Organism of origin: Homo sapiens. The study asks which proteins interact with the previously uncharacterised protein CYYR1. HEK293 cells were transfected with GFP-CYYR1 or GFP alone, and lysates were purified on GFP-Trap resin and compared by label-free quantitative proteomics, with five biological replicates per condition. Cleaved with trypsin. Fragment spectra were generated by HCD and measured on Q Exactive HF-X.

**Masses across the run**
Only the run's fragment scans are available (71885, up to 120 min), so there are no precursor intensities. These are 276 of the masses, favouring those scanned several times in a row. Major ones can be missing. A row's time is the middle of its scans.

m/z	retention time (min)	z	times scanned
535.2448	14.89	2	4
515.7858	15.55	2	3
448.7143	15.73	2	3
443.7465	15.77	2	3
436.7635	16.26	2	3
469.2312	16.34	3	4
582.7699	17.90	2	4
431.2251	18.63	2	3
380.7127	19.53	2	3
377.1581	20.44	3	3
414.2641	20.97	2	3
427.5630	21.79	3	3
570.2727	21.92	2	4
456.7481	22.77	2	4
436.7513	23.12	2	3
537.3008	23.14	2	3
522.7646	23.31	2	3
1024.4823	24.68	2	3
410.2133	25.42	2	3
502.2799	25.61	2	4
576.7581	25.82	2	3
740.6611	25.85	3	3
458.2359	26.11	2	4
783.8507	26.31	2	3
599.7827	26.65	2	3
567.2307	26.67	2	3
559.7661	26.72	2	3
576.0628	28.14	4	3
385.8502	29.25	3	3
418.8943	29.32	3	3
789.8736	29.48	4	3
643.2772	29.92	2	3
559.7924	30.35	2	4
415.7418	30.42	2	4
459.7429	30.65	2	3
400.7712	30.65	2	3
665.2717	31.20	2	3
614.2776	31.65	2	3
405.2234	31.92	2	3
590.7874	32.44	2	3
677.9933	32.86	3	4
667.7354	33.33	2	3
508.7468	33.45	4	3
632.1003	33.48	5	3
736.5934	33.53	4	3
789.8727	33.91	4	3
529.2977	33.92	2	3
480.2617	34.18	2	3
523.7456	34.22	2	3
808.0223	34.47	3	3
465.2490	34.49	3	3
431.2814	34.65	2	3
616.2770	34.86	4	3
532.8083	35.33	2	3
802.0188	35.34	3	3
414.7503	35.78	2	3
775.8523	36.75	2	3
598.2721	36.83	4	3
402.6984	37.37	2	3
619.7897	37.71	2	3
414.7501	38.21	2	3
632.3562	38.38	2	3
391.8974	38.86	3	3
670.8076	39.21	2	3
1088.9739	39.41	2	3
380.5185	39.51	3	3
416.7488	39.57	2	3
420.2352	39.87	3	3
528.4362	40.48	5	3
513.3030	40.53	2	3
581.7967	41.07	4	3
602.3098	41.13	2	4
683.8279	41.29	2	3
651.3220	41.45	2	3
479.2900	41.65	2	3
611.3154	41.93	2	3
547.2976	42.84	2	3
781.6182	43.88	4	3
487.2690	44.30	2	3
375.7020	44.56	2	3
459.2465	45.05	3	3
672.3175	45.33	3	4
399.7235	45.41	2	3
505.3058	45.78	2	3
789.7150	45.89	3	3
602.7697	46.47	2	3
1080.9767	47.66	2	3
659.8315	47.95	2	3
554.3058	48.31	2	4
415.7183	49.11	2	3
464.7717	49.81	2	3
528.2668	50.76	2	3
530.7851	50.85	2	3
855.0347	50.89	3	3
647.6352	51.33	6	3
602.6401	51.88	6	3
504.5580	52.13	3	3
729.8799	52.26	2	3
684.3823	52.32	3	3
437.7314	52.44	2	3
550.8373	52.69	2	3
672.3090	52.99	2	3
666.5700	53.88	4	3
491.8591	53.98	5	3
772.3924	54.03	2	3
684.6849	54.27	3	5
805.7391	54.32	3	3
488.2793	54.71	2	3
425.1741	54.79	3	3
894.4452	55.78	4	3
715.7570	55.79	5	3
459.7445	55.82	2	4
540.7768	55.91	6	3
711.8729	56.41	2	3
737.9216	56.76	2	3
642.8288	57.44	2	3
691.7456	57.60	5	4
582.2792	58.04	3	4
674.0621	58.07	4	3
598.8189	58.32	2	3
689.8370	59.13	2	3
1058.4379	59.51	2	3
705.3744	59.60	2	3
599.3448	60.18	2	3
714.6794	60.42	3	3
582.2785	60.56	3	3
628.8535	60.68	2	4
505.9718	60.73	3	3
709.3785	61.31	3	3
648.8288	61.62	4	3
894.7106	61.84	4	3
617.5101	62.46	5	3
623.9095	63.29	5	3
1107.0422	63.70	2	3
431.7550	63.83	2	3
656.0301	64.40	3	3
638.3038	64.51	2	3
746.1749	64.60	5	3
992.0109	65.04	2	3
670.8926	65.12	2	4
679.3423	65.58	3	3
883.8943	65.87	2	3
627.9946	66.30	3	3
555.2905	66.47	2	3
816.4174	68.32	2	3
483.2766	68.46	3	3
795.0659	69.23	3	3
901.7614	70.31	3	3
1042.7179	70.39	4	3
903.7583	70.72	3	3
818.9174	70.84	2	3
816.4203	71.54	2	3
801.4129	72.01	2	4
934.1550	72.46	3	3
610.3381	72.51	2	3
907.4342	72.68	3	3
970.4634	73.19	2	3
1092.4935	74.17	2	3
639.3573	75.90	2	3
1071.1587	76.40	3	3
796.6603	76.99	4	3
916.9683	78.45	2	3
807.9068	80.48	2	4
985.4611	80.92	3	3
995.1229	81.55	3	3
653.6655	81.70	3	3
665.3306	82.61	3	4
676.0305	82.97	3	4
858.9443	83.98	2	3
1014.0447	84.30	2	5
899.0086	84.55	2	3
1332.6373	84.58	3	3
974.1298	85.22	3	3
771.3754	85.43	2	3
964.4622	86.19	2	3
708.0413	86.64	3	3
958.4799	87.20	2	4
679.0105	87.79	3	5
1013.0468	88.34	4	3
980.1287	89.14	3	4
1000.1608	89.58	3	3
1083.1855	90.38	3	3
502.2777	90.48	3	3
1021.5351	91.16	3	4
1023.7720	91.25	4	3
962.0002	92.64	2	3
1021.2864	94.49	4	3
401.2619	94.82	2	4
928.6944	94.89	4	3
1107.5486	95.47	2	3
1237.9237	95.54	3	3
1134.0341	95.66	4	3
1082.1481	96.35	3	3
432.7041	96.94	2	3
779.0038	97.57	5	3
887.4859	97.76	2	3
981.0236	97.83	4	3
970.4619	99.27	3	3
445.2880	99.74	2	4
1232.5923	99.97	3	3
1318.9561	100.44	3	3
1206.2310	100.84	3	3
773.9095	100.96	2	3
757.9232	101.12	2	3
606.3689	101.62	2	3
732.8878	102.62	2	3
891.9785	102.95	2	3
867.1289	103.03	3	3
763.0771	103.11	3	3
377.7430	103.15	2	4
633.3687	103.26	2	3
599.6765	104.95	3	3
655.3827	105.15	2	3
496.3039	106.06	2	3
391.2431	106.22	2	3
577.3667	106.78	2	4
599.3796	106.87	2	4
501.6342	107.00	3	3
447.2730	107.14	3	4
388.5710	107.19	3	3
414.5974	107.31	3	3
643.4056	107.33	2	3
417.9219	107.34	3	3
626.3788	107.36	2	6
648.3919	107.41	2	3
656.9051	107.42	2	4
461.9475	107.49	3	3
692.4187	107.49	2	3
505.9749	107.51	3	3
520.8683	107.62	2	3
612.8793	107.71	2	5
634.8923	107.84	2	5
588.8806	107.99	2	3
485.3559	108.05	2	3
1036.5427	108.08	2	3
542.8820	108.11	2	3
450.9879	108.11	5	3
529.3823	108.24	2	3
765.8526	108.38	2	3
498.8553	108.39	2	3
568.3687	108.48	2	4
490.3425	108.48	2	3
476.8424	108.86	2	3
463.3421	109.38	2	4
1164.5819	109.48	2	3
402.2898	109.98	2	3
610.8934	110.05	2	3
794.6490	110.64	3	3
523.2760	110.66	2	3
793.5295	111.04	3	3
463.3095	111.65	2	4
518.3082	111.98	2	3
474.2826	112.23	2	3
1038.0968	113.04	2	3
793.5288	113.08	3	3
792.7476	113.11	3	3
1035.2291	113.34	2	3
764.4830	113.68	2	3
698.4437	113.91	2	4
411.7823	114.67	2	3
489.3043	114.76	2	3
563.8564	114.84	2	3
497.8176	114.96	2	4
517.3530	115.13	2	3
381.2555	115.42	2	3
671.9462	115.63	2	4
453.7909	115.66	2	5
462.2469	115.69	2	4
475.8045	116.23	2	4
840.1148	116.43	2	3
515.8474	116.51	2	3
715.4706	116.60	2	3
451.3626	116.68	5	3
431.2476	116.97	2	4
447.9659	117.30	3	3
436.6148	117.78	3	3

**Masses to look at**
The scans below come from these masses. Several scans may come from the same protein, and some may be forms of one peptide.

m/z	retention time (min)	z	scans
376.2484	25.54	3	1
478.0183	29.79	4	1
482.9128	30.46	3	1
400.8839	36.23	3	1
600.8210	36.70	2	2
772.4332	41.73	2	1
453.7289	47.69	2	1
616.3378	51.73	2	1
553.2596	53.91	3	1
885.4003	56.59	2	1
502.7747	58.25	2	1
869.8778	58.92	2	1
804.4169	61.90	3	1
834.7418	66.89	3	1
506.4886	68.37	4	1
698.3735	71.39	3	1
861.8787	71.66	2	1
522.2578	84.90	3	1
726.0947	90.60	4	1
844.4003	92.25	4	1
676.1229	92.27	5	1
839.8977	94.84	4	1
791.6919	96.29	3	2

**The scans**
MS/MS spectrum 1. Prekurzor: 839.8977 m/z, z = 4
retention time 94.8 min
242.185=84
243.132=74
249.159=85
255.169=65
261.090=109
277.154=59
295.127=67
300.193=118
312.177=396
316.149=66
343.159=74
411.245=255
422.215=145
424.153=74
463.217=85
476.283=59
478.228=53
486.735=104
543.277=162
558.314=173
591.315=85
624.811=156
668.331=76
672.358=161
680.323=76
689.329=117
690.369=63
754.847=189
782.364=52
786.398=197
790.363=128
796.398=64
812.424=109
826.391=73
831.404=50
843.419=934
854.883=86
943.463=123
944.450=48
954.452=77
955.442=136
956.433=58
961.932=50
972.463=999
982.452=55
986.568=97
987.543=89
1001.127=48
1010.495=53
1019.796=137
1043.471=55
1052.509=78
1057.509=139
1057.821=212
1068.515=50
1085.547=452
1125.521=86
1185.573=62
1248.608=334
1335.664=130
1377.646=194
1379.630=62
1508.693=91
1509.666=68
Best candidate: SVLGGD[-18.0106]CLLKFSLDVCEAM[+15.9949]EYLEGNNFVHR 0.10; else SVLGGDCLLKFSLD[-18.0106]VCEAM[+15.9949]EYLEGNNFVHR 0.10; else SVLGGDCLLKFSLDVCE[-18.0106]AM[+15.9949]EYLEGNNFVHR 0.10; else SVLGGDCLLKFS[-18.0106]LDVCEAM[+15.9949]EYLEGNNFVHR 0.05
Localization is not certain.
From: Tyrosine-protein kinase CSK (CSK, P41240), if the peptide is right
Peaks accounted for (best match): y2 at 312.18, y3 at 411.25, y4 at 558.31, y5 at 672.36, y6 at 786.40, y7 at 843.42, y7 2+ at 422.22, y8 at 972.46, y8 2+ at 486.74, y9 at 1085.55, y9 2+ at 543.28, y10 at 1248.61, y10 2+ at 624.81, y11 at 1377.65, y11 2+ at 689.33, y27 3+ at 1019.80, b3 at 300.19, y7-NH3 at 826.39, y8-H2O at 954.45, y8-NH3 at 955.44, y9-NH3 at 1068.52, y11-H2O 2+ at 680.32, internal LK at 242.19, internal LE at 243.13, internal YL-CO at 249.16, internal YL at 277.15, internal SLD at 316.15, internal FSLD at 463.22, internal LKFS at 476.28

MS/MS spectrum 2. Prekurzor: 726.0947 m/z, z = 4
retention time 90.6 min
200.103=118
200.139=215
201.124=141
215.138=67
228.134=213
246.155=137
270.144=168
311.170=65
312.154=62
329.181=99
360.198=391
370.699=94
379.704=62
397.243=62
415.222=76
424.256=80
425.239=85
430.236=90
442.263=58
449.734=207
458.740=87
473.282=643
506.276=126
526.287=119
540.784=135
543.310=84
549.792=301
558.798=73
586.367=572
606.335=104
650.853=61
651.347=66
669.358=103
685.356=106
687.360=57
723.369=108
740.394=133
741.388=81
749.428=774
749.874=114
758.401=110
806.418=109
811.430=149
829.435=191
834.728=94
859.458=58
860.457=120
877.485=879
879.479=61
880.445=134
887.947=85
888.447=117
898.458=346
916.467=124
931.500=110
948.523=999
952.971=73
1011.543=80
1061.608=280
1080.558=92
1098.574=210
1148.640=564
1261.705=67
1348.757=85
Best candidate: FSLDVCEAMEYLEGNNFVHRDLAAR at M+2 0.60
From: Tyrosine-protein kinase CSK (CSK, P41240), if the peptide is right
Peaks accounted for: y2 at 246.16, y12 2+ at 685.36, y13 2+ at 749.87, y14 2+ at 806.42, y15 2+ at 887.95, y15 2+ iso1 at 888.45

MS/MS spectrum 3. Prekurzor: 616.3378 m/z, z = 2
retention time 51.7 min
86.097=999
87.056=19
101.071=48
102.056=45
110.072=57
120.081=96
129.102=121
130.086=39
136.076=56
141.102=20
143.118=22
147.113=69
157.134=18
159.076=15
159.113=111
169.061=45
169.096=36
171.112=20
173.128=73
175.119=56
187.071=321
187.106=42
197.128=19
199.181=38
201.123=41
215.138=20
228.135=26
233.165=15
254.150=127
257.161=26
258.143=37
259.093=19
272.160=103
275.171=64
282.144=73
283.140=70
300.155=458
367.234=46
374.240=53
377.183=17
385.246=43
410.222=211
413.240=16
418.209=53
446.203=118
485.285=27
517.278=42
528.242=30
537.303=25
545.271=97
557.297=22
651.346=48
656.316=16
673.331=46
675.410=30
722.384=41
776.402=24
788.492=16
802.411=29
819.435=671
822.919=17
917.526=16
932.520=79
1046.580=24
Best candidate: EGIIPANYVQK 0.99
From: Tyrosine-protein kinase CSK (CSK, P41240)
Peaks accounted for: y1 at 147.11, y2 at 275.17, y3 at 374.24, y4 at 537.30, y5 at 651.35, y6 at 722.38, y7 at 819.44, y7 2+ at 410.22, y8 at 932.52, b2 at 187.07, b3 at 300.16, b4 at 413.24, y1-H2O at 129.10, y1-NH3 at 130.09, y2-H2O at 257.16, y2-NH3 at 258.14, y7-NH3 at 802.41, b2-H2O at 169.06, b3-H2O at 282.14, a1 at 102.06, a2 at 159.08, a3 at 272.16, a4 at 385.25, internal PA-CO at 141.10, internal GI-CO at 143.12, internal PA at 169.10, internal GI at 171.11, internal VQ at 228.14, internal PAN at 283.14, internal NYV at 377.18, internal PANY at 446.20, internal PANYV at 545.27, internal PANYVQ at 673.33, Imm-L/I at 86.10, Imm-N at 87.06, Imm-Q at 101.07, Imm-Y at 136.08

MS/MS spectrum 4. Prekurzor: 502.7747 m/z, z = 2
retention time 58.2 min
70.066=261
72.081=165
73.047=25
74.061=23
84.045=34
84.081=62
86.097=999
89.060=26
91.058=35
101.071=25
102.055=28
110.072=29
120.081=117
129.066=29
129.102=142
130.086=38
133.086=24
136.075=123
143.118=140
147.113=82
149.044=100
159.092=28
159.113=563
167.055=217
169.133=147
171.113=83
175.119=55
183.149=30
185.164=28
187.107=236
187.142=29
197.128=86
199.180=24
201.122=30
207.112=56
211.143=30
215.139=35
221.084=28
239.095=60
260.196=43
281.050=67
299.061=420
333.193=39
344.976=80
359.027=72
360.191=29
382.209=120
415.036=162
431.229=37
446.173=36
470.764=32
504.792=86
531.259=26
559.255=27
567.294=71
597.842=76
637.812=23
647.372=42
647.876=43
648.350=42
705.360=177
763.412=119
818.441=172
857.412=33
Best candidate: SVLGGDCLLK 0.99
From: Tyrosine-protein kinase CSK (CSK, P41240)
Peaks accounted for: y1 at 147.11, y2 at 260.20, y7 at 705.36, y8 at 818.44, b2 at 187.11, y1-H2O at 129.10, y1-NH3 at 130.09, a2 at 159.11, Imm-V at 72.08, Imm-K-NH3 at 84.08, Imm-L/I at 86.10

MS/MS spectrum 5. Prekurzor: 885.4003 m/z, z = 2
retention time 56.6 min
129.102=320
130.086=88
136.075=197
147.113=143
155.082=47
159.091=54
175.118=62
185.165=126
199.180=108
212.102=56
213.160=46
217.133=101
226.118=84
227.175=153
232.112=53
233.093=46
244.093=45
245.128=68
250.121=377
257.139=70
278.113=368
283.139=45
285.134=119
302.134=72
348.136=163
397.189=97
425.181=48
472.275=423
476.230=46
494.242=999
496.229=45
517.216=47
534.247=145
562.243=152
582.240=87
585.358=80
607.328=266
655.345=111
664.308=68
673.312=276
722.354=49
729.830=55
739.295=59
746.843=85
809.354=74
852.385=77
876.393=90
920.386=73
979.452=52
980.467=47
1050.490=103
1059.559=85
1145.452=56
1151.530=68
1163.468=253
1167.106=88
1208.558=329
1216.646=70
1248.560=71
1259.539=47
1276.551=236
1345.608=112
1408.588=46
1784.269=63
Best candidate: YNFHGTAEQDLPFCK 0.99
From: Tyrosine-protein kinase CSK (CSK, P41240)
Peaks accounted for: y1 at 147.11, y2 at 250.12, y3 at 397.19, y4 at 494.24, y5 at 607.33, y6 at 722.35, y8 at 979.45, y9 at 1050.49, y10 at 1151.53, y11 at 1208.56, y12 at 1345.61, y12 2+ at 673.31, y13 2+ at 746.84, b2 at 278.11, b3 at 425.18, b4 at 562.24, b8 at 920.39, b10 at 1163.47, b10 2+ at 582.24, b11 at 1276.55, y1-H2O at 129.10, y1-NH3 at 130.09, y2-H2O at 232.11, y2-NH3 at 233.09, y4-H2O at 476.23, y12-H2O 2+ at 664.31, b10-H2O at 1145.45, b11-NH3 at 1259.54, a4 at 534.25, a11 at 1248.56, parent-H2O 2+ at 876.39, internal PF-CO at 217.13, internal QD at 244.09, internal PF at 245.13, internal FH-CO at 257.14, internal FH at 285.13, internal TAE at 302.13, internal PFC at 348.14, Imm-Y at 136.08

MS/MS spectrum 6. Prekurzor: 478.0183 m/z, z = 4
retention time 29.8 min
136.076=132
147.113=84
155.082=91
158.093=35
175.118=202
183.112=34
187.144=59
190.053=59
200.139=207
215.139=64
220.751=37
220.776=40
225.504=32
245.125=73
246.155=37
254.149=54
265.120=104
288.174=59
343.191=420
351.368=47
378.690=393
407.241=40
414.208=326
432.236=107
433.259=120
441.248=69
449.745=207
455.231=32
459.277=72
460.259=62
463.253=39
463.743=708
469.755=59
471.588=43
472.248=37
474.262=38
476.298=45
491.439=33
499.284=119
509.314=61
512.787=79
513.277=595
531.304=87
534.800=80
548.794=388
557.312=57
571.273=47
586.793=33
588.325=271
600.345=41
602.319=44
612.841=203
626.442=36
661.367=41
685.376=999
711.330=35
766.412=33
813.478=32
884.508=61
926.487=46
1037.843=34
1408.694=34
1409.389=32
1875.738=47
Best candidate: RRAEAGDAVVAKPGVWAR 0.99
From: Mitochondrial import inner membrane translocase subunit Tim29 (TIMM29, Q9BSF4)
Peaks accounted for: y1 at 175.12, y2 at 246.16, y3 at 432.24, y4 at 531.30, y5 at 588.33, y6 at 685.38, y6 2+ at 343.19, y7 at 813.48, y7 2+ at 407.24, y8 at 884.51, b7 2+ at 378.69, b8 2+ at 414.21, b9 at 926.49, b9 2+ at 463.74, b10 2+ at 513.28, b11 2+ at 548.79, b12 2+ at 612.84, b13 2+ at 661.37, b13 3+ at 441.25, b14 3+ at 460.26, y1-NH3 at 158.09, b9-NH3 2+ at 455.23, internal PG at 155.08, internal AK at 200.14, internal PGV at 254.15

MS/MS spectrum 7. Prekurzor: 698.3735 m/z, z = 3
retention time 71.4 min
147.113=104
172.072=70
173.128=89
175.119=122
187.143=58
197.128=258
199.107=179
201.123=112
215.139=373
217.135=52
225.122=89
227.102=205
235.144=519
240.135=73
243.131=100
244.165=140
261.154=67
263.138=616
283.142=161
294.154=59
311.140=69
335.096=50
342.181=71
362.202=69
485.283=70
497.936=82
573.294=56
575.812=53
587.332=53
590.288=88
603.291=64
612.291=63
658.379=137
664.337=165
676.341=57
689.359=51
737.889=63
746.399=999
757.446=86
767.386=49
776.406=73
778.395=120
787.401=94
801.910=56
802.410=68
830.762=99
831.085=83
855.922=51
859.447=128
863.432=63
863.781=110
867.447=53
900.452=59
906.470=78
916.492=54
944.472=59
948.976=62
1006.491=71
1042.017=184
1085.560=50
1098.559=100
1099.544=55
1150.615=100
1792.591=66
Best candidate: VYLPEPPFPHAELIQTNK 0.90
From: Integrator complex subunit 9 (INTS9, Q9NV88)
Peaks accounted for: y1 at 147.11, y2 at 261.15, y3 at 362.20, y10 at 1150.62, y10 2+ at 575.81, y13 2+ at 746.40, y15 2+ at 859.45, b2 at 263.14, y12-NH3 2+ at 689.36, y13-NH3 2+ at 737.89, y14-H2O 2+ at 801.91, y14-NH3 2+ at 802.41, a2 at 235.14, internal PPF at 342.18

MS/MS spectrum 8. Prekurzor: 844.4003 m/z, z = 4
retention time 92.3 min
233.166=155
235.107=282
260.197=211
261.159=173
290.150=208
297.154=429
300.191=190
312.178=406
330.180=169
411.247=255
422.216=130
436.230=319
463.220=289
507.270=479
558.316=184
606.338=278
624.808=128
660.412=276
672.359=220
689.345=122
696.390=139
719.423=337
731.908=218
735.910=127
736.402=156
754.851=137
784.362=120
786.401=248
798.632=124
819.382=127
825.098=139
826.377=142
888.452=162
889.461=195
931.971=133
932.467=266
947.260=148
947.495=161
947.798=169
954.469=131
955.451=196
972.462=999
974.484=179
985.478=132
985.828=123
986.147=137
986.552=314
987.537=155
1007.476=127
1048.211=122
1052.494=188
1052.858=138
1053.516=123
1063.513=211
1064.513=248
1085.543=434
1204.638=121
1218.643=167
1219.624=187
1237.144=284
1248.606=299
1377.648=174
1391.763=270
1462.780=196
Best candidate: SVLGGDCLLKFSLDVCEAM[+15.9949]EYLEGNNFVHR 0.90
From: Tyrosine-protein kinase CSK (CSK, P41240)
Peaks accounted for: y2 at 312.18, y3 at 411.25, y4 at 558.32, y5 at 672.36, y6 at 786.40, y7 2+ at 422.22, y8 at 972.46, y9 at 1085.54, y10 at 1248.61, y10 2+ at 624.81, y11 at 1377.65, y28 3+ at 1063.51, b3 at 300.19, b10 at 986.55, y8-H2O at 954.47, y8-NH3 at 955.45, internal FSLD at 463.22

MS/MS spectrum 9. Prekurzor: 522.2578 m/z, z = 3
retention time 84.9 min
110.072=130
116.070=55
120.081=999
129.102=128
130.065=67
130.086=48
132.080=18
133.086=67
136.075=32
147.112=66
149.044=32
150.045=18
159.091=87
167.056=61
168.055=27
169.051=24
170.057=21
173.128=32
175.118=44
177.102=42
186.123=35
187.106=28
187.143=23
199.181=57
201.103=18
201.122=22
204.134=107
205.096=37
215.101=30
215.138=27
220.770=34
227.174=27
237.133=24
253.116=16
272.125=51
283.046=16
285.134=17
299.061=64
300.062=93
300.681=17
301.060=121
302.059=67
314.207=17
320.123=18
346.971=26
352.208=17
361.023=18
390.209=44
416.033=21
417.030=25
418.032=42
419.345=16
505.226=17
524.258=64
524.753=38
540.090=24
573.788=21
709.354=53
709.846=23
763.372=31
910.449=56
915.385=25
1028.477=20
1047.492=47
Best candidate: FGDVVHFMELWGK 0.99
From: Integrator complex subunit 9 (INTS9, Q9NV88)
Peaks accounted for: y1 at 147.11, y2 at 204.13, y3 at 390.21, y6 at 763.37, y7 at 910.45, y8 at 1047.49, y8 2+ at 524.26, y9 2+ at 573.79, y12 2+ at 709.35, b2 at 205.10, b3 at 320.12, y1-H2O at 129.10, y1-NH3 at 130.09, y2-H2O at 186.12, y2-NH3 at 187.11, a2 at 177.10, internal DV at 215.10, internal VH at 237.13, internal GDV at 272.13, internal HF at 285.13, Imm-H at 110.07, Imm-F at 120.08, Imm-W at 159.09

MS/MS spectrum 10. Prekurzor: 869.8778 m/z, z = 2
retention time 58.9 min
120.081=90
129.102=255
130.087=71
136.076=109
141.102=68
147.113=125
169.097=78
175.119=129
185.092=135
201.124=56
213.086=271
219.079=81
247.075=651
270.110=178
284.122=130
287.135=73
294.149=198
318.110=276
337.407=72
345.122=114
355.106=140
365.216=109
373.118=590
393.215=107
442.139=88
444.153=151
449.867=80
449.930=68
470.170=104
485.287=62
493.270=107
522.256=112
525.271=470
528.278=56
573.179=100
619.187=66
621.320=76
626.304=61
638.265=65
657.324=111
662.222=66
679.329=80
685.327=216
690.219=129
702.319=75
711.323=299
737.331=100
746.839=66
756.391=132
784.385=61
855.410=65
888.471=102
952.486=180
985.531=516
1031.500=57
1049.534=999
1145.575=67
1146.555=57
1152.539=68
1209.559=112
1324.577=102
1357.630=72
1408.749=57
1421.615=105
Best candidate: MDAPDGCPPAVYEVM[+15.9949]K 0.99
From: Tyrosine-protein kinase CSK (CSK, P41240)
Peaks accounted for: y1 at 147.11, y2 at 294.15, y3 at 393.22, y4 at 522.26, y5 at 685.33, y6 at 784.39, y8 at 952.49, y9 at 1049.53, y9 2+ at 525.27, y10 at 1152.54, y11 at 1209.56, y12 at 1324.58, y13 2+ at 711.32, y14 2+ at 746.84, b2 at 247.08, b3 at 318.11, b7 at 690.22, y1-H2O at 129.10, y1-NH3 at 130.09, y5-CH4SO at 621.32, y9-CH4SO at 985.53, y9-CH4SO 2+ at 493.27, y13-H2O 2+ at 702.32, a2 at 219.08, a7 at 662.22, internal AP-CO at 141.10, internal AP at 169.10, internal PD-CO at 185.09, internal PD at 213.09, internal PDG at 270.11, internal DAP at 284.12, internal PPAV at 365.22, internal PDGC at 373.12, internal PDGCP at 470.17, internal PPAVY at 528.28, internal PPAVYE at 657.32, Imm-Y at 136.08

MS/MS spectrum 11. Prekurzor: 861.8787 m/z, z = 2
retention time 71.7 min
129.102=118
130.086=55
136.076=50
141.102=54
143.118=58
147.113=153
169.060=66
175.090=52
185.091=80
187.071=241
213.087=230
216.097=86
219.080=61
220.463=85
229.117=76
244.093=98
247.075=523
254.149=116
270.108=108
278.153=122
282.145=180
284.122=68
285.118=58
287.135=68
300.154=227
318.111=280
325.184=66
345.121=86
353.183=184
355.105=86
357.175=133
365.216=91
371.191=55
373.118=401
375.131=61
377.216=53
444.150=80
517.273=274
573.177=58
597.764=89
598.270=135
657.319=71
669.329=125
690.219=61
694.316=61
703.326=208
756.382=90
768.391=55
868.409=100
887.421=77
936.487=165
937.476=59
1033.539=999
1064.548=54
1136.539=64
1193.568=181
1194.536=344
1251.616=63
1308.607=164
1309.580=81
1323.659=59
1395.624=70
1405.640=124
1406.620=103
Relative to scan 10, the neutral mass is about 16.00 Da lighter. Shared peaks include scan 10's b2, b3, b7 and y1. Moved by the same mass: that scan's y2 to 278.15, y3 to 377.22, y5 to 669.33, y6 to 768.39, y8 to 936.49.
Best candidate: MDAPDGCPPAVYEVMK 0.99
From: Tyrosine-protein kinase CSK (CSK, P41240)
Peaks accounted for: y1 at 147.11, y2 at 278.15, y3 at 377.22, y5 at 669.33, y6 at 768.39, y8 at 936.49, y9 at 1033.54, y9 2+ at 517.27, y10 at 1136.54, y11 at 1193.57, y12 at 1308.61, y13 at 1405.64, y13 2+ at 703.33, b2 at 247.08, b3 at 318.11, b7 at 690.22, y1-H2O at 129.10, y1-NH3 at 130.09, y13-H2O 2+ at 694.32, a2 at 219.08, internal PD-CO at 185.09, internal DA at 187.07, internal PD at 213.09, internal EV at 229.12, internal PDG at 270.11, internal DAP at 284.12, internal PPAV at 365.22, internal PDGC at 373.12, internal PPAVYE at 657.32, Imm-Y at 136.08

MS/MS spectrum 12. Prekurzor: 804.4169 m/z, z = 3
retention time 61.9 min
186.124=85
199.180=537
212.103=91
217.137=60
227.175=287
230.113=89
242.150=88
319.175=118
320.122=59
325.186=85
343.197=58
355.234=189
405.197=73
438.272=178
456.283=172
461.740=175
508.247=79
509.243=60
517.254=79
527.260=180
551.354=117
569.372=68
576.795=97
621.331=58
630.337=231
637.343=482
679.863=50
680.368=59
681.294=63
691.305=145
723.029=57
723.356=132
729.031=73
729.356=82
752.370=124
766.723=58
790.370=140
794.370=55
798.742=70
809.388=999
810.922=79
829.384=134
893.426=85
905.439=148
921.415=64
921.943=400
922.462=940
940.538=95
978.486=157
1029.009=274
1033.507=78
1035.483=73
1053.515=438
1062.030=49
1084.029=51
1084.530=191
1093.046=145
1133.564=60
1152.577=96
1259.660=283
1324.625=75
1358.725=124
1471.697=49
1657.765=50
Best candidate: LLQTIGKGEFGDVMLGDYRGNK 0.99
From: Tyrosine-protein kinase CSK (CSK, P41240)
Peaks accounted for: y5 at 637.34, y5 2+ at 319.18, y6 at 752.37, y7 at 809.39, y7 2+ at 405.20, y8 at 922.46, y8 2+ at 461.74, y9 at 1053.52, y9 2+ at 527.26, y10 at 1152.58, y10 2+ at 576.80, y12 at 1324.63, y13 at 1471.70, y15 at 1657.77, y15 2+ at 829.38, y16 2+ at 893.43, y17 2+ at 921.94, y18 2+ at 978.49, y19 2+ at 1029.01, y20 2+ at 1093.05, y20 3+ at 729.03, y21 3+ at 766.72, b2 at 227.18, b3 at 355.23, b4 at 456.28, b5 at 569.37, b9 at 940.54, b12 at 1259.66, b12 2+ at 630.34, b13 at 1358.73, b13 2+ at 679.86, y8-NH3 at 905.44, y20-H2O 2+ at 1084.03, y20-NH3 2+ at 1084.53, b4-H2O at 438.27, b5-H2O at 551.35, b12-H2O 2+ at 621.33, a2 at 199.18, parent-NH3 3+ at 798.74, internal GK at 186.12, internal QT-H2O at 212.10, internal QT at 230.11, internal LQ at 242.15, internal FGD at 320.12, internal LQT-H2O at 325.19, internal LQT at 343.20, b13 2+ iso1 at 680.37

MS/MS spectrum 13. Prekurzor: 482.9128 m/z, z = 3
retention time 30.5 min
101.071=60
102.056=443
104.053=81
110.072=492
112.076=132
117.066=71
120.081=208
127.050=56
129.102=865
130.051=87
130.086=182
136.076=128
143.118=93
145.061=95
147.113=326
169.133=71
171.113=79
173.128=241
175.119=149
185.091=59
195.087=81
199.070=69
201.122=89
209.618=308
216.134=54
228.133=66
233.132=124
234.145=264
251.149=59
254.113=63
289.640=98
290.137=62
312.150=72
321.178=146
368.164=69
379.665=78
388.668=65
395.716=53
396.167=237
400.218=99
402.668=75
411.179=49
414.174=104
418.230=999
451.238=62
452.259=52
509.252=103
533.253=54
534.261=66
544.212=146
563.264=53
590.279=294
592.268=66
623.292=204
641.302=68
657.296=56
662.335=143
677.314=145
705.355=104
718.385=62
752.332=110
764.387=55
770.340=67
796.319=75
Best candidate: HGFSDIKVEDTAK 0.99
From: Integrator complex subunit 9 (INTS9, Q9NV88)
Peaks accounted for: y1 at 147.11, y5 at 563.26, y6 at 662.34, y7 2+ at 395.72, y8 2+ at 452.26, b2 at 195.09, b5 at 544.21, b6 at 657.30, y1-H2O at 129.10, y1-NH3 at 130.09, y2-NH3 at 201.12, b4-H2O at 411.18, Imm-E at 102.06, Imm-H at 110.07, Imm-F at 120.08
Probably co-isolated: EFHLNESGDPSSK (3+), giving y2 at 234.15, y3 at 321.18, b3 at 414.17, y4 at 418.23, y5 at 533.25, y6 at 590.28, b5 at 641.30, b6 at 770.34

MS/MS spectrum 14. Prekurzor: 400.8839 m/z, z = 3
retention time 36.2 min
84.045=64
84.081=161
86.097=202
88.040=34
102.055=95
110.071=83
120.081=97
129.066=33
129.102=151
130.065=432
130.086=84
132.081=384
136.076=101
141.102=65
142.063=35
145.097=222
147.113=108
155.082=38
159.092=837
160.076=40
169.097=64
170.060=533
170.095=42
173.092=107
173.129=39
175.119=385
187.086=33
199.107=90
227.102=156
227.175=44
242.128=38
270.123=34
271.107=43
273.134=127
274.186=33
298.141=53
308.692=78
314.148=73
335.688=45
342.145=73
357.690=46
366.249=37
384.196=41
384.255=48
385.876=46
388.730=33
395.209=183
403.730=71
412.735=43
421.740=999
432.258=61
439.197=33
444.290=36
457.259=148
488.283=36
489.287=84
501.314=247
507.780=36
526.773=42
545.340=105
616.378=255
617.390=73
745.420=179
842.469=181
Best candidate: WTAPEALREK 0.99
From: Tyrosine-protein kinase CSK (CSK, P41240)
Peaks accounted for: y1 at 147.11, y3 at 432.26, y4 at 545.34, y5 at 616.38, y5 2+ at 308.69, y6 at 745.42, y7 at 842.47, y7 2+ at 421.74, y8 2+ at 457.26, y9 2+ at 507.78, y1-H2O at 129.10, y1-NH3 at 130.09, y7-H2O 2+ at 412.74, b2-H2O at 270.12, parent-NH3 3+ at 395.21, internal AP-CO at 141.10, internal TA-CO at 145.10, internal TA-H2O at 155.08, internal AP at 169.10, internal TA at 173.09, internal PE-CO at 199.11, internal PE at 227.10, internal APE at 298.14, Imm-E-H2O at 84.05, Imm-K-NH3 at 84.08, Imm-L/I at 86.10, Imm-E at 102.06, Imm-W at 159.09

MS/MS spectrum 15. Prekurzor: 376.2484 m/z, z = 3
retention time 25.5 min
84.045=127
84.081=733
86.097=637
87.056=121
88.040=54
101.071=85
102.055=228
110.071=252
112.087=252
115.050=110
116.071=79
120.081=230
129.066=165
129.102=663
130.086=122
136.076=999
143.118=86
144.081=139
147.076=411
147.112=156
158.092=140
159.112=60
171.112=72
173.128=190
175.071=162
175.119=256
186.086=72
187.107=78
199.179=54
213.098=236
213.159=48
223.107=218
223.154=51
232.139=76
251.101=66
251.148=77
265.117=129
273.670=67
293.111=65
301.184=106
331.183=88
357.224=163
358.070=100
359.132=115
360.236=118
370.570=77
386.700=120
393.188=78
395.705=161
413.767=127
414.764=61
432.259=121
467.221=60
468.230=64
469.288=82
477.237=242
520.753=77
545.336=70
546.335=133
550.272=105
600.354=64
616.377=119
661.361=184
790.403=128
Best candidate: KAVLVALKER 0.90
From: Valine--tRNA ligase (VARS1, P26640)
Peaks accounted for: y1 at 175.12, y3 at 432.26, y4 at 545.34, y5 at 616.38, y7 2+ at 414.76, y1-NH3 at 158.09, parent-NH3 3+ at 370.57, Imm-E-H2O at 84.05, Imm-K-NH3 at 84.08, Imm-L/I at 86.10, Imm-E at 102.06, Imm-R-NH3 at 112.09

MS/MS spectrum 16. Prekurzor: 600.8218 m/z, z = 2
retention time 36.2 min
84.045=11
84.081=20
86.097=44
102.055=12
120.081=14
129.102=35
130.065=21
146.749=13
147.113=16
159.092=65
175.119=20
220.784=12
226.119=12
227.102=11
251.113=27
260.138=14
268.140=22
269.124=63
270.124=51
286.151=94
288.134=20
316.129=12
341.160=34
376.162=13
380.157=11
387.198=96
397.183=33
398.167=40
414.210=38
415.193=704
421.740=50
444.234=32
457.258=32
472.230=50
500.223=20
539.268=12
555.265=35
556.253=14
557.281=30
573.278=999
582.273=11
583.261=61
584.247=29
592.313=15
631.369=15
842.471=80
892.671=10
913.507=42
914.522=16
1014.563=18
Same neutral mass as scan 14, in a different charge state and at about the same time. The peaks in common include that scan's y1, y7, y7 2+ and y8 2+.
Best candidate: WTAPEALREK 0.90
From: Tyrosine-protein kinase CSK (CSK, P41240)
Peaks accounted for: y1 at 147.11, y7 at 842.47, y7 2+ at 421.74, y8 at 913.51, y8 2+ at 457.26, y9 at 1014.56, b2 at 288.13, y1-H2O at 129.10, b2-H2O at 270.12, b3-H2O at 341.16, a2 at 260.14, parent-NH3 2+ at 592.31, Imm-E-H2O at 84.05, Imm-K-NH3 at 84.08, Imm-L/I at 86.10, Imm-E at 102.06, Imm-W at 159.09

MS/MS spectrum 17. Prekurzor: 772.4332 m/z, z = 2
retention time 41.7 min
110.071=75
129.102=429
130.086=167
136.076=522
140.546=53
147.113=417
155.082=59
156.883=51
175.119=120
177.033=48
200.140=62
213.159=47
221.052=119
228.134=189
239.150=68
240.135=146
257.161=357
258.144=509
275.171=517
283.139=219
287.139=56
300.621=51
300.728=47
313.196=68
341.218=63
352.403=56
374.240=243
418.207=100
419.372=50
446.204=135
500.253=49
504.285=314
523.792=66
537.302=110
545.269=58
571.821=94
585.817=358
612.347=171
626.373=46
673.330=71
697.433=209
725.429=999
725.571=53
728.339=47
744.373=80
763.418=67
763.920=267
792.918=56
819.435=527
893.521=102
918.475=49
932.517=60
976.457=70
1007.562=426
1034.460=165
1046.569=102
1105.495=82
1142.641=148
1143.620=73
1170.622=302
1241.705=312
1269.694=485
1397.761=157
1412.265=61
Against scan 3, this peptide measures about 312.19 Da heavier. Shared peaks include scan 3's y1, y2, y3, y4, y7 and y8. Shifted by that mass: scan 3's b3 to 612.35 (b6 here), b4 to 725.43 (b7 here).
Best candidate: VGREGIIPANYVQK 0.99
From: Tyrosine-protein kinase CSK (CSK, P41240)
Peaks accounted for: y1 at 147.11, y2 at 275.17, y3 at 374.24, y4 at 537.30, y7 at 819.44, y8 at 932.52, b3 at 313.20, b6 at 612.35, b7 at 725.43, b9 at 893.52, b10 at 1007.56, b10 2+ at 504.29, b11 at 1170.62, b11 2+ at 585.82, b12 at 1269.69, b13 at 1397.76, y1-NH3 at 130.09, y2-H2O at 257.16, y2-NH3 at 258.14, a2 at 129.10, a7 at 697.43, a12 at 1241.71, parent-NH3 2+ at 763.92, internal VQ-CO at 200.14, internal VQ at 228.13, internal PAN at 283.14, internal PANY at 446.20, internal PANYV at 545.27, internal PANYVQ at 673.33, Imm-Y at 136.08

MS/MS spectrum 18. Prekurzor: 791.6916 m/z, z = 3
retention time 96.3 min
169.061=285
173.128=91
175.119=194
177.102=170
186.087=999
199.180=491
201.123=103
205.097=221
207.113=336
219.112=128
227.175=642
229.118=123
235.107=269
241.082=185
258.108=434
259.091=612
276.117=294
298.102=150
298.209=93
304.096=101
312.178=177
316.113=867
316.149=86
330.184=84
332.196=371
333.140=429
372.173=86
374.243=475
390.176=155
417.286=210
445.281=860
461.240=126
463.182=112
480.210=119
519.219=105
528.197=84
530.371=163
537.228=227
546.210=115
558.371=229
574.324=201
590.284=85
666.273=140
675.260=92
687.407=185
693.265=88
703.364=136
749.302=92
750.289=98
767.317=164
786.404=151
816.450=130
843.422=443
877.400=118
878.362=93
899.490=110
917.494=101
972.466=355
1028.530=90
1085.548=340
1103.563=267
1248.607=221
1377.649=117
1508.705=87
Against scan 8, this peptide measures about 1001.52 Da lighter. Recurring here: scan 8's y2, y6, y8, y9, y10 and y11.
Best candidate: FSLDVCEAMEYLEGNNFVHR 0.99
From: Tyrosine-protein kinase CSK (CSK, P41240)
Peaks accounted for: y1 at 175.12, y2 at 312.18, y6 at 786.40, y7 at 843.42, y8 at 972.47, y9 at 1085.55, y10 at 1248.61, y11 at 1377.65, y12 at 1508.71, b2 at 235.11, b3-H2O at 330.18, a2 at 207.11
Probably co-isolated: LLFAIEETEGFGQE (2+), giving b2 at 227.18, y2 at 276.12, y3 at 333.14, b3 at 374.24, b4 at 445.28, y4 at 480.21, y5 at 537.23, y6 at 666.27, b6 at 687.41, y7 at 767.32, b7 at 816.45, b8 at 917.49, b10 at 1103.56

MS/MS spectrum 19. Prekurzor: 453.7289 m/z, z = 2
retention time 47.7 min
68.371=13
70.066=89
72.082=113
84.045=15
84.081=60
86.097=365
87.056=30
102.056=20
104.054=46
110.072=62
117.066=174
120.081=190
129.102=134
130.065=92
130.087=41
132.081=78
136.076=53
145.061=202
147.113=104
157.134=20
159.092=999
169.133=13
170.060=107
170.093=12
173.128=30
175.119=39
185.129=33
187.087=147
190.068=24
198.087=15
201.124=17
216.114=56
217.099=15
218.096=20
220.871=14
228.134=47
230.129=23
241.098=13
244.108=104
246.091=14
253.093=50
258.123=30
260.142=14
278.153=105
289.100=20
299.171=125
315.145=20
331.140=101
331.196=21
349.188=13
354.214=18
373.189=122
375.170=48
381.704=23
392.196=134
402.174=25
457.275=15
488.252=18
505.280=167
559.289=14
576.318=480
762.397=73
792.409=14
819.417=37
Best candidate: SGWALNMK 0.99
From: Tyrosine-protein kinase CSK (CSK, P41240)
Peaks accounted for: y1 at 147.11, y2 at 278.15, y3 at 392.20, y4 at 505.28, y5 at 576.32, y6 at 762.40, y6 2+ at 381.70, y7 at 819.42, b2 at 145.06, b3 at 331.14, b4 at 402.17, y1-H2O at 129.10, y1-NH3 at 130.09, y2-H2O at 260.14, y3-NH3 at 375.17, y4-NH3 at 488.25, y5-NH3 at 559.29, y6-NH3 2+ at 373.19, a2 at 117.07, internal AL-CO at 157.13, internal AL at 185.13, internal GW-CO at 216.11, internal NM-CO at 218.10, internal LN at 228.13, internal WA-CO at 230.13, internal GW at 244.11, internal NM at 246.09, internal WA at 258.12, internal ALN at 299.17, internal GWA at 315.15, Imm-K-NH3 at 84.08, Imm-L/I at 86.10, Imm-N at 87.06, Imm-M at 104.05, Imm-W at 159.09

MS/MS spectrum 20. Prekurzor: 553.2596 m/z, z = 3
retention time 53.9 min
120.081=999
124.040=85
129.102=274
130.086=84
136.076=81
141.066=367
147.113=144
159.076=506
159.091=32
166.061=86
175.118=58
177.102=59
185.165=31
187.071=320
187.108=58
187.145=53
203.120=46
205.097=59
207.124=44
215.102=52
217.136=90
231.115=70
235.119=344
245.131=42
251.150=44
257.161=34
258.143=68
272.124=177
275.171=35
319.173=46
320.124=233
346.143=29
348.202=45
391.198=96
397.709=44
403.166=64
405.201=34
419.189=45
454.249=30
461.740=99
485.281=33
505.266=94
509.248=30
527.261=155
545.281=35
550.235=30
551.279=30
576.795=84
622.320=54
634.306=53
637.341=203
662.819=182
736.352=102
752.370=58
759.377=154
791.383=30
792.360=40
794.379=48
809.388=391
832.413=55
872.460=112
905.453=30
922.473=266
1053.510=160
Relative to scan 12, this peptide measures about 753.47 Da lighter. The peaks in common include that scan's y6, y7, y7 2+, y8, y8 2+, y9, y9 2+ and y10 2+. Shifted by that mass: scan 12's b9 to 187.07 (b2 here).
Best candidate: GEFGDVMLGDYRGNK 0.99
From: Tyrosine-protein kinase CSK (CSK, P41240)
Peaks accounted for: y1 at 147.11, y5 at 637.34, y5 2+ at 319.17, y6 at 752.37, y7 at 809.39, y7 2+ at 405.20, y8 at 922.47, y8 2+ at 461.74, y9 at 1053.51, y9 2+ at 527.26, y10 2+ at 576.80, y11 2+ at 634.31, y12 2+ at 662.82, y13 2+ at 736.35, b2 at 187.07, y1-H2O at 129.10, y1-NH3 at 130.09, y7-H2O at 791.38, y7-NH3 at 792.36, y8-NH3 at 905.45, a2 at 159.08, internal FG-CO at 177.10, internal DV-CO at 187.11, internal VM-CO at 203.12, internal FG at 205.10, internal DV at 215.10, internal ML-CO at 217.14, internal VM at 231.12, internal ML at 245.13, internal GDV at 272.12, internal FGD at 320.12, internal DVM at 346.14, internal GDVM at 403.17, internal FGDV at 419.19, Imm-F at 120.08, Imm-Y at 136.08

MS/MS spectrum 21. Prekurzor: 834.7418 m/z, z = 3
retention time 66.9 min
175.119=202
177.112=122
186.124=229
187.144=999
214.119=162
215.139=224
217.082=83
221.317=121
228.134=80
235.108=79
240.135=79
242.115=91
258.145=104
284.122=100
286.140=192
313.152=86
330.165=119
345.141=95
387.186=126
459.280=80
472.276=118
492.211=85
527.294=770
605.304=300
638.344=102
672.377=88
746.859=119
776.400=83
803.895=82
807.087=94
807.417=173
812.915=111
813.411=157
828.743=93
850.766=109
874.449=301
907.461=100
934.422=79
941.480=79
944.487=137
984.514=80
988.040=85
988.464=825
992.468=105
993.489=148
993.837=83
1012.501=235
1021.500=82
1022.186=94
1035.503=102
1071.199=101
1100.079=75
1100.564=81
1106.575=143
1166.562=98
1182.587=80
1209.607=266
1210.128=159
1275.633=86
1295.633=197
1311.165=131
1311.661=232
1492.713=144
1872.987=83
Best candidate: [+42.0106]-AGAAAESGRELWTFAGSRDPSAPR 0.60
From: Molybdenum cofactor sulfurase (MOCOS, Q96EN8), if the peptide is right
Peaks accounted for: y1 at 175.12, y5 at 527.29, y22 2+ at 1166.56, b3 at 242.12, b4 at 313.15, b19 2+ at 988.46, a3 at 214.12, parent-H2O 3+ at 828.74, internal AESG at 345.14

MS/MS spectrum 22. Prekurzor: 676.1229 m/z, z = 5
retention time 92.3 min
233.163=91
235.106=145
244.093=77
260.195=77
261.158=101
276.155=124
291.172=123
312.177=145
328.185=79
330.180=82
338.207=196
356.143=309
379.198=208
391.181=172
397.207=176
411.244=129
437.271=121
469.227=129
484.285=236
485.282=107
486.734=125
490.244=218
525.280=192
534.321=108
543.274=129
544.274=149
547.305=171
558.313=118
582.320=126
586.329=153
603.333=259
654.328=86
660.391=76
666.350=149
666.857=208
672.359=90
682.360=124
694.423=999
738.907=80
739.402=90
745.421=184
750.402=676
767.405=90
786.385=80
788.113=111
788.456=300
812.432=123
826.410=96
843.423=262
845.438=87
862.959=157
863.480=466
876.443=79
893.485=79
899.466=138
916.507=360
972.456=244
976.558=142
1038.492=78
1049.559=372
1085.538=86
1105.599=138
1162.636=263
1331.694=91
Best candidate: SVLGGDCLLKFSLDVCEAM[+15.9949]EYLEGNNFVHR at M+2 0.90
From: Tyrosine-protein kinase CSK (CSK, P41240)
Peaks accounted for: y2 at 312.18, y3 at 411.24, y4 at 558.31, y5 at 672.36, y6 at 786.39, y7 at 843.42, y8 at 972.46, y8 2+ at 486.73, y9 at 1085.54, y9 2+ at 543.27

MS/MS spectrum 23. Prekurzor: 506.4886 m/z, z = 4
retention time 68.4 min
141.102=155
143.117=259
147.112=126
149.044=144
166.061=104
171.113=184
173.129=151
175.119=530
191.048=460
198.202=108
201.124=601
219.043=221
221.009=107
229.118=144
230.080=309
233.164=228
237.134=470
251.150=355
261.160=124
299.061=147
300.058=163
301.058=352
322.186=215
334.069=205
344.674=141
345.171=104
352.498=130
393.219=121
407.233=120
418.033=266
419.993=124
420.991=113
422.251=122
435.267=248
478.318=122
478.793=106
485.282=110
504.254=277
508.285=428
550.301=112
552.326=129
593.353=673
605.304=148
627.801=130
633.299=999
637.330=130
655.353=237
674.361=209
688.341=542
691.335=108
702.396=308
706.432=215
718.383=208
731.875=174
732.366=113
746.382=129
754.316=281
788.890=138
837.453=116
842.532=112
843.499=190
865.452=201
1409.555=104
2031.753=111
Best candidate: DCDINDDEFLHLPAHLR 0.99
From: Mitochondrial import inner membrane translocase subunit Tim29 (TIMM29, Q9BSF4)
Peaks accounted for: y1 at 175.12, y5 at 593.35, y6 at 706.43, y7 at 843.50, y7 2+ at 422.25, y8 2+ at 478.79, y9 2+ at 552.33, y11 2+ at 674.36, y12 2+ at 731.88, y13 2+ at 788.89, b2 at 219.04, b3 at 334.07, a2 at 191.05, internal AHL at 322.19
Probably co-isolated: VLRYEGFFGLYR (3+), giving y4 at 508.29, y5 at 655.35, b6 at 718.38, b7 at 865.45

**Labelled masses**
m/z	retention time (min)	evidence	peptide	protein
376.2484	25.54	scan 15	KAVLVALKER	VARS1
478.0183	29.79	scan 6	RRAEAGDAVVAKPGVWAR	TIMM29
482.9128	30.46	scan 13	HGFSDIKVEDTAK	INTS9
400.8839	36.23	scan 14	WTAPEALREK	CSK
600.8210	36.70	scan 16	WTAPEALREK	CSK
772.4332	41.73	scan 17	VGREGIIPANYVQK	CSK
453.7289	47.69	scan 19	SGWALNMK	CSK
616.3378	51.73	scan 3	EGIIPANYVQK	CSK
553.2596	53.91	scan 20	GEFGDVMLGDYRGNK	CSK
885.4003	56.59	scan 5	YNFHGTAEQDLPFCK	CSK
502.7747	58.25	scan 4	SVLGGDCLLK	CSK
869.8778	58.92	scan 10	MDAPDGCPPAVYEVM[+15.9949]K	CSK
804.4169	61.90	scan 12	LLQTIGKGEFGDVMLGDYRGNK	CSK
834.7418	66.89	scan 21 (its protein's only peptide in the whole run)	[+42.0106]-AGAAAESGRELWTFAGSRDPSAPR (uncertain)	MOCOS, if the peptide is right (rests on one peptide)
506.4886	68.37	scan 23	DCDINDDEFLHLPAHLR	TIMM29
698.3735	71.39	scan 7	VYLPEPPFPHAELIQTNK	INTS9
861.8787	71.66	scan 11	MDAPDGCPPAVYEVMK	CSK
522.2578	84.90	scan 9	FGDVVHFMELWGK	INTS9
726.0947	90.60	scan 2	FSLDVCEAMEYLEGNNFVHRDLAAR at M+2 (uncertain)	CSK, if the peptide is right
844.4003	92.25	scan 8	SVLGGDCLLKFSLDVCEAM[+15.9949]EYLEGNNFVHR	CSK
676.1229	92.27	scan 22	SVLGGDCLLKFSLDVCEAM[+15.9949]EYLEGNNFVHR at M+2	CSK
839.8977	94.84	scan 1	SVLGGD[-18.0106]CLLKFSLDVCEAM[+15.9949]EYLEGNNFVHR (only a guess)	CSK, if the peptide is right
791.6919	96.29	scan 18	FSLDVCEAMEYLEGNNFVHR	CSK

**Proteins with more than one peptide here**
- Scans 3, 4, 5, 8, 10, 11, 12, 14, 16, 17, 18, 19, 20 and 22: 11 peptides of Tyrosine-protein kinase CSK (CSK, P41240). These scans cover residues 18-32, 54-67, 186-193, 197-218, 284-313, 352-361 and 405-420 of its 450 residues. Scans 1 and 2 may belong here too.
- Scans 6 and 23: 2 peptides of Mitochondrial import inner membrane translocase subunit Tim29 (TIMM29, Q9BSF4). These scans cover residues 13-30 and 181-197 of its 260 residues.
- Scans 7, 9 and 13: 3 peptides of Integrator complex subunit 9 (INTS9, Q9NV88). These scans cover residues 355-372, 402-414 and 601-613 of its 658 residues.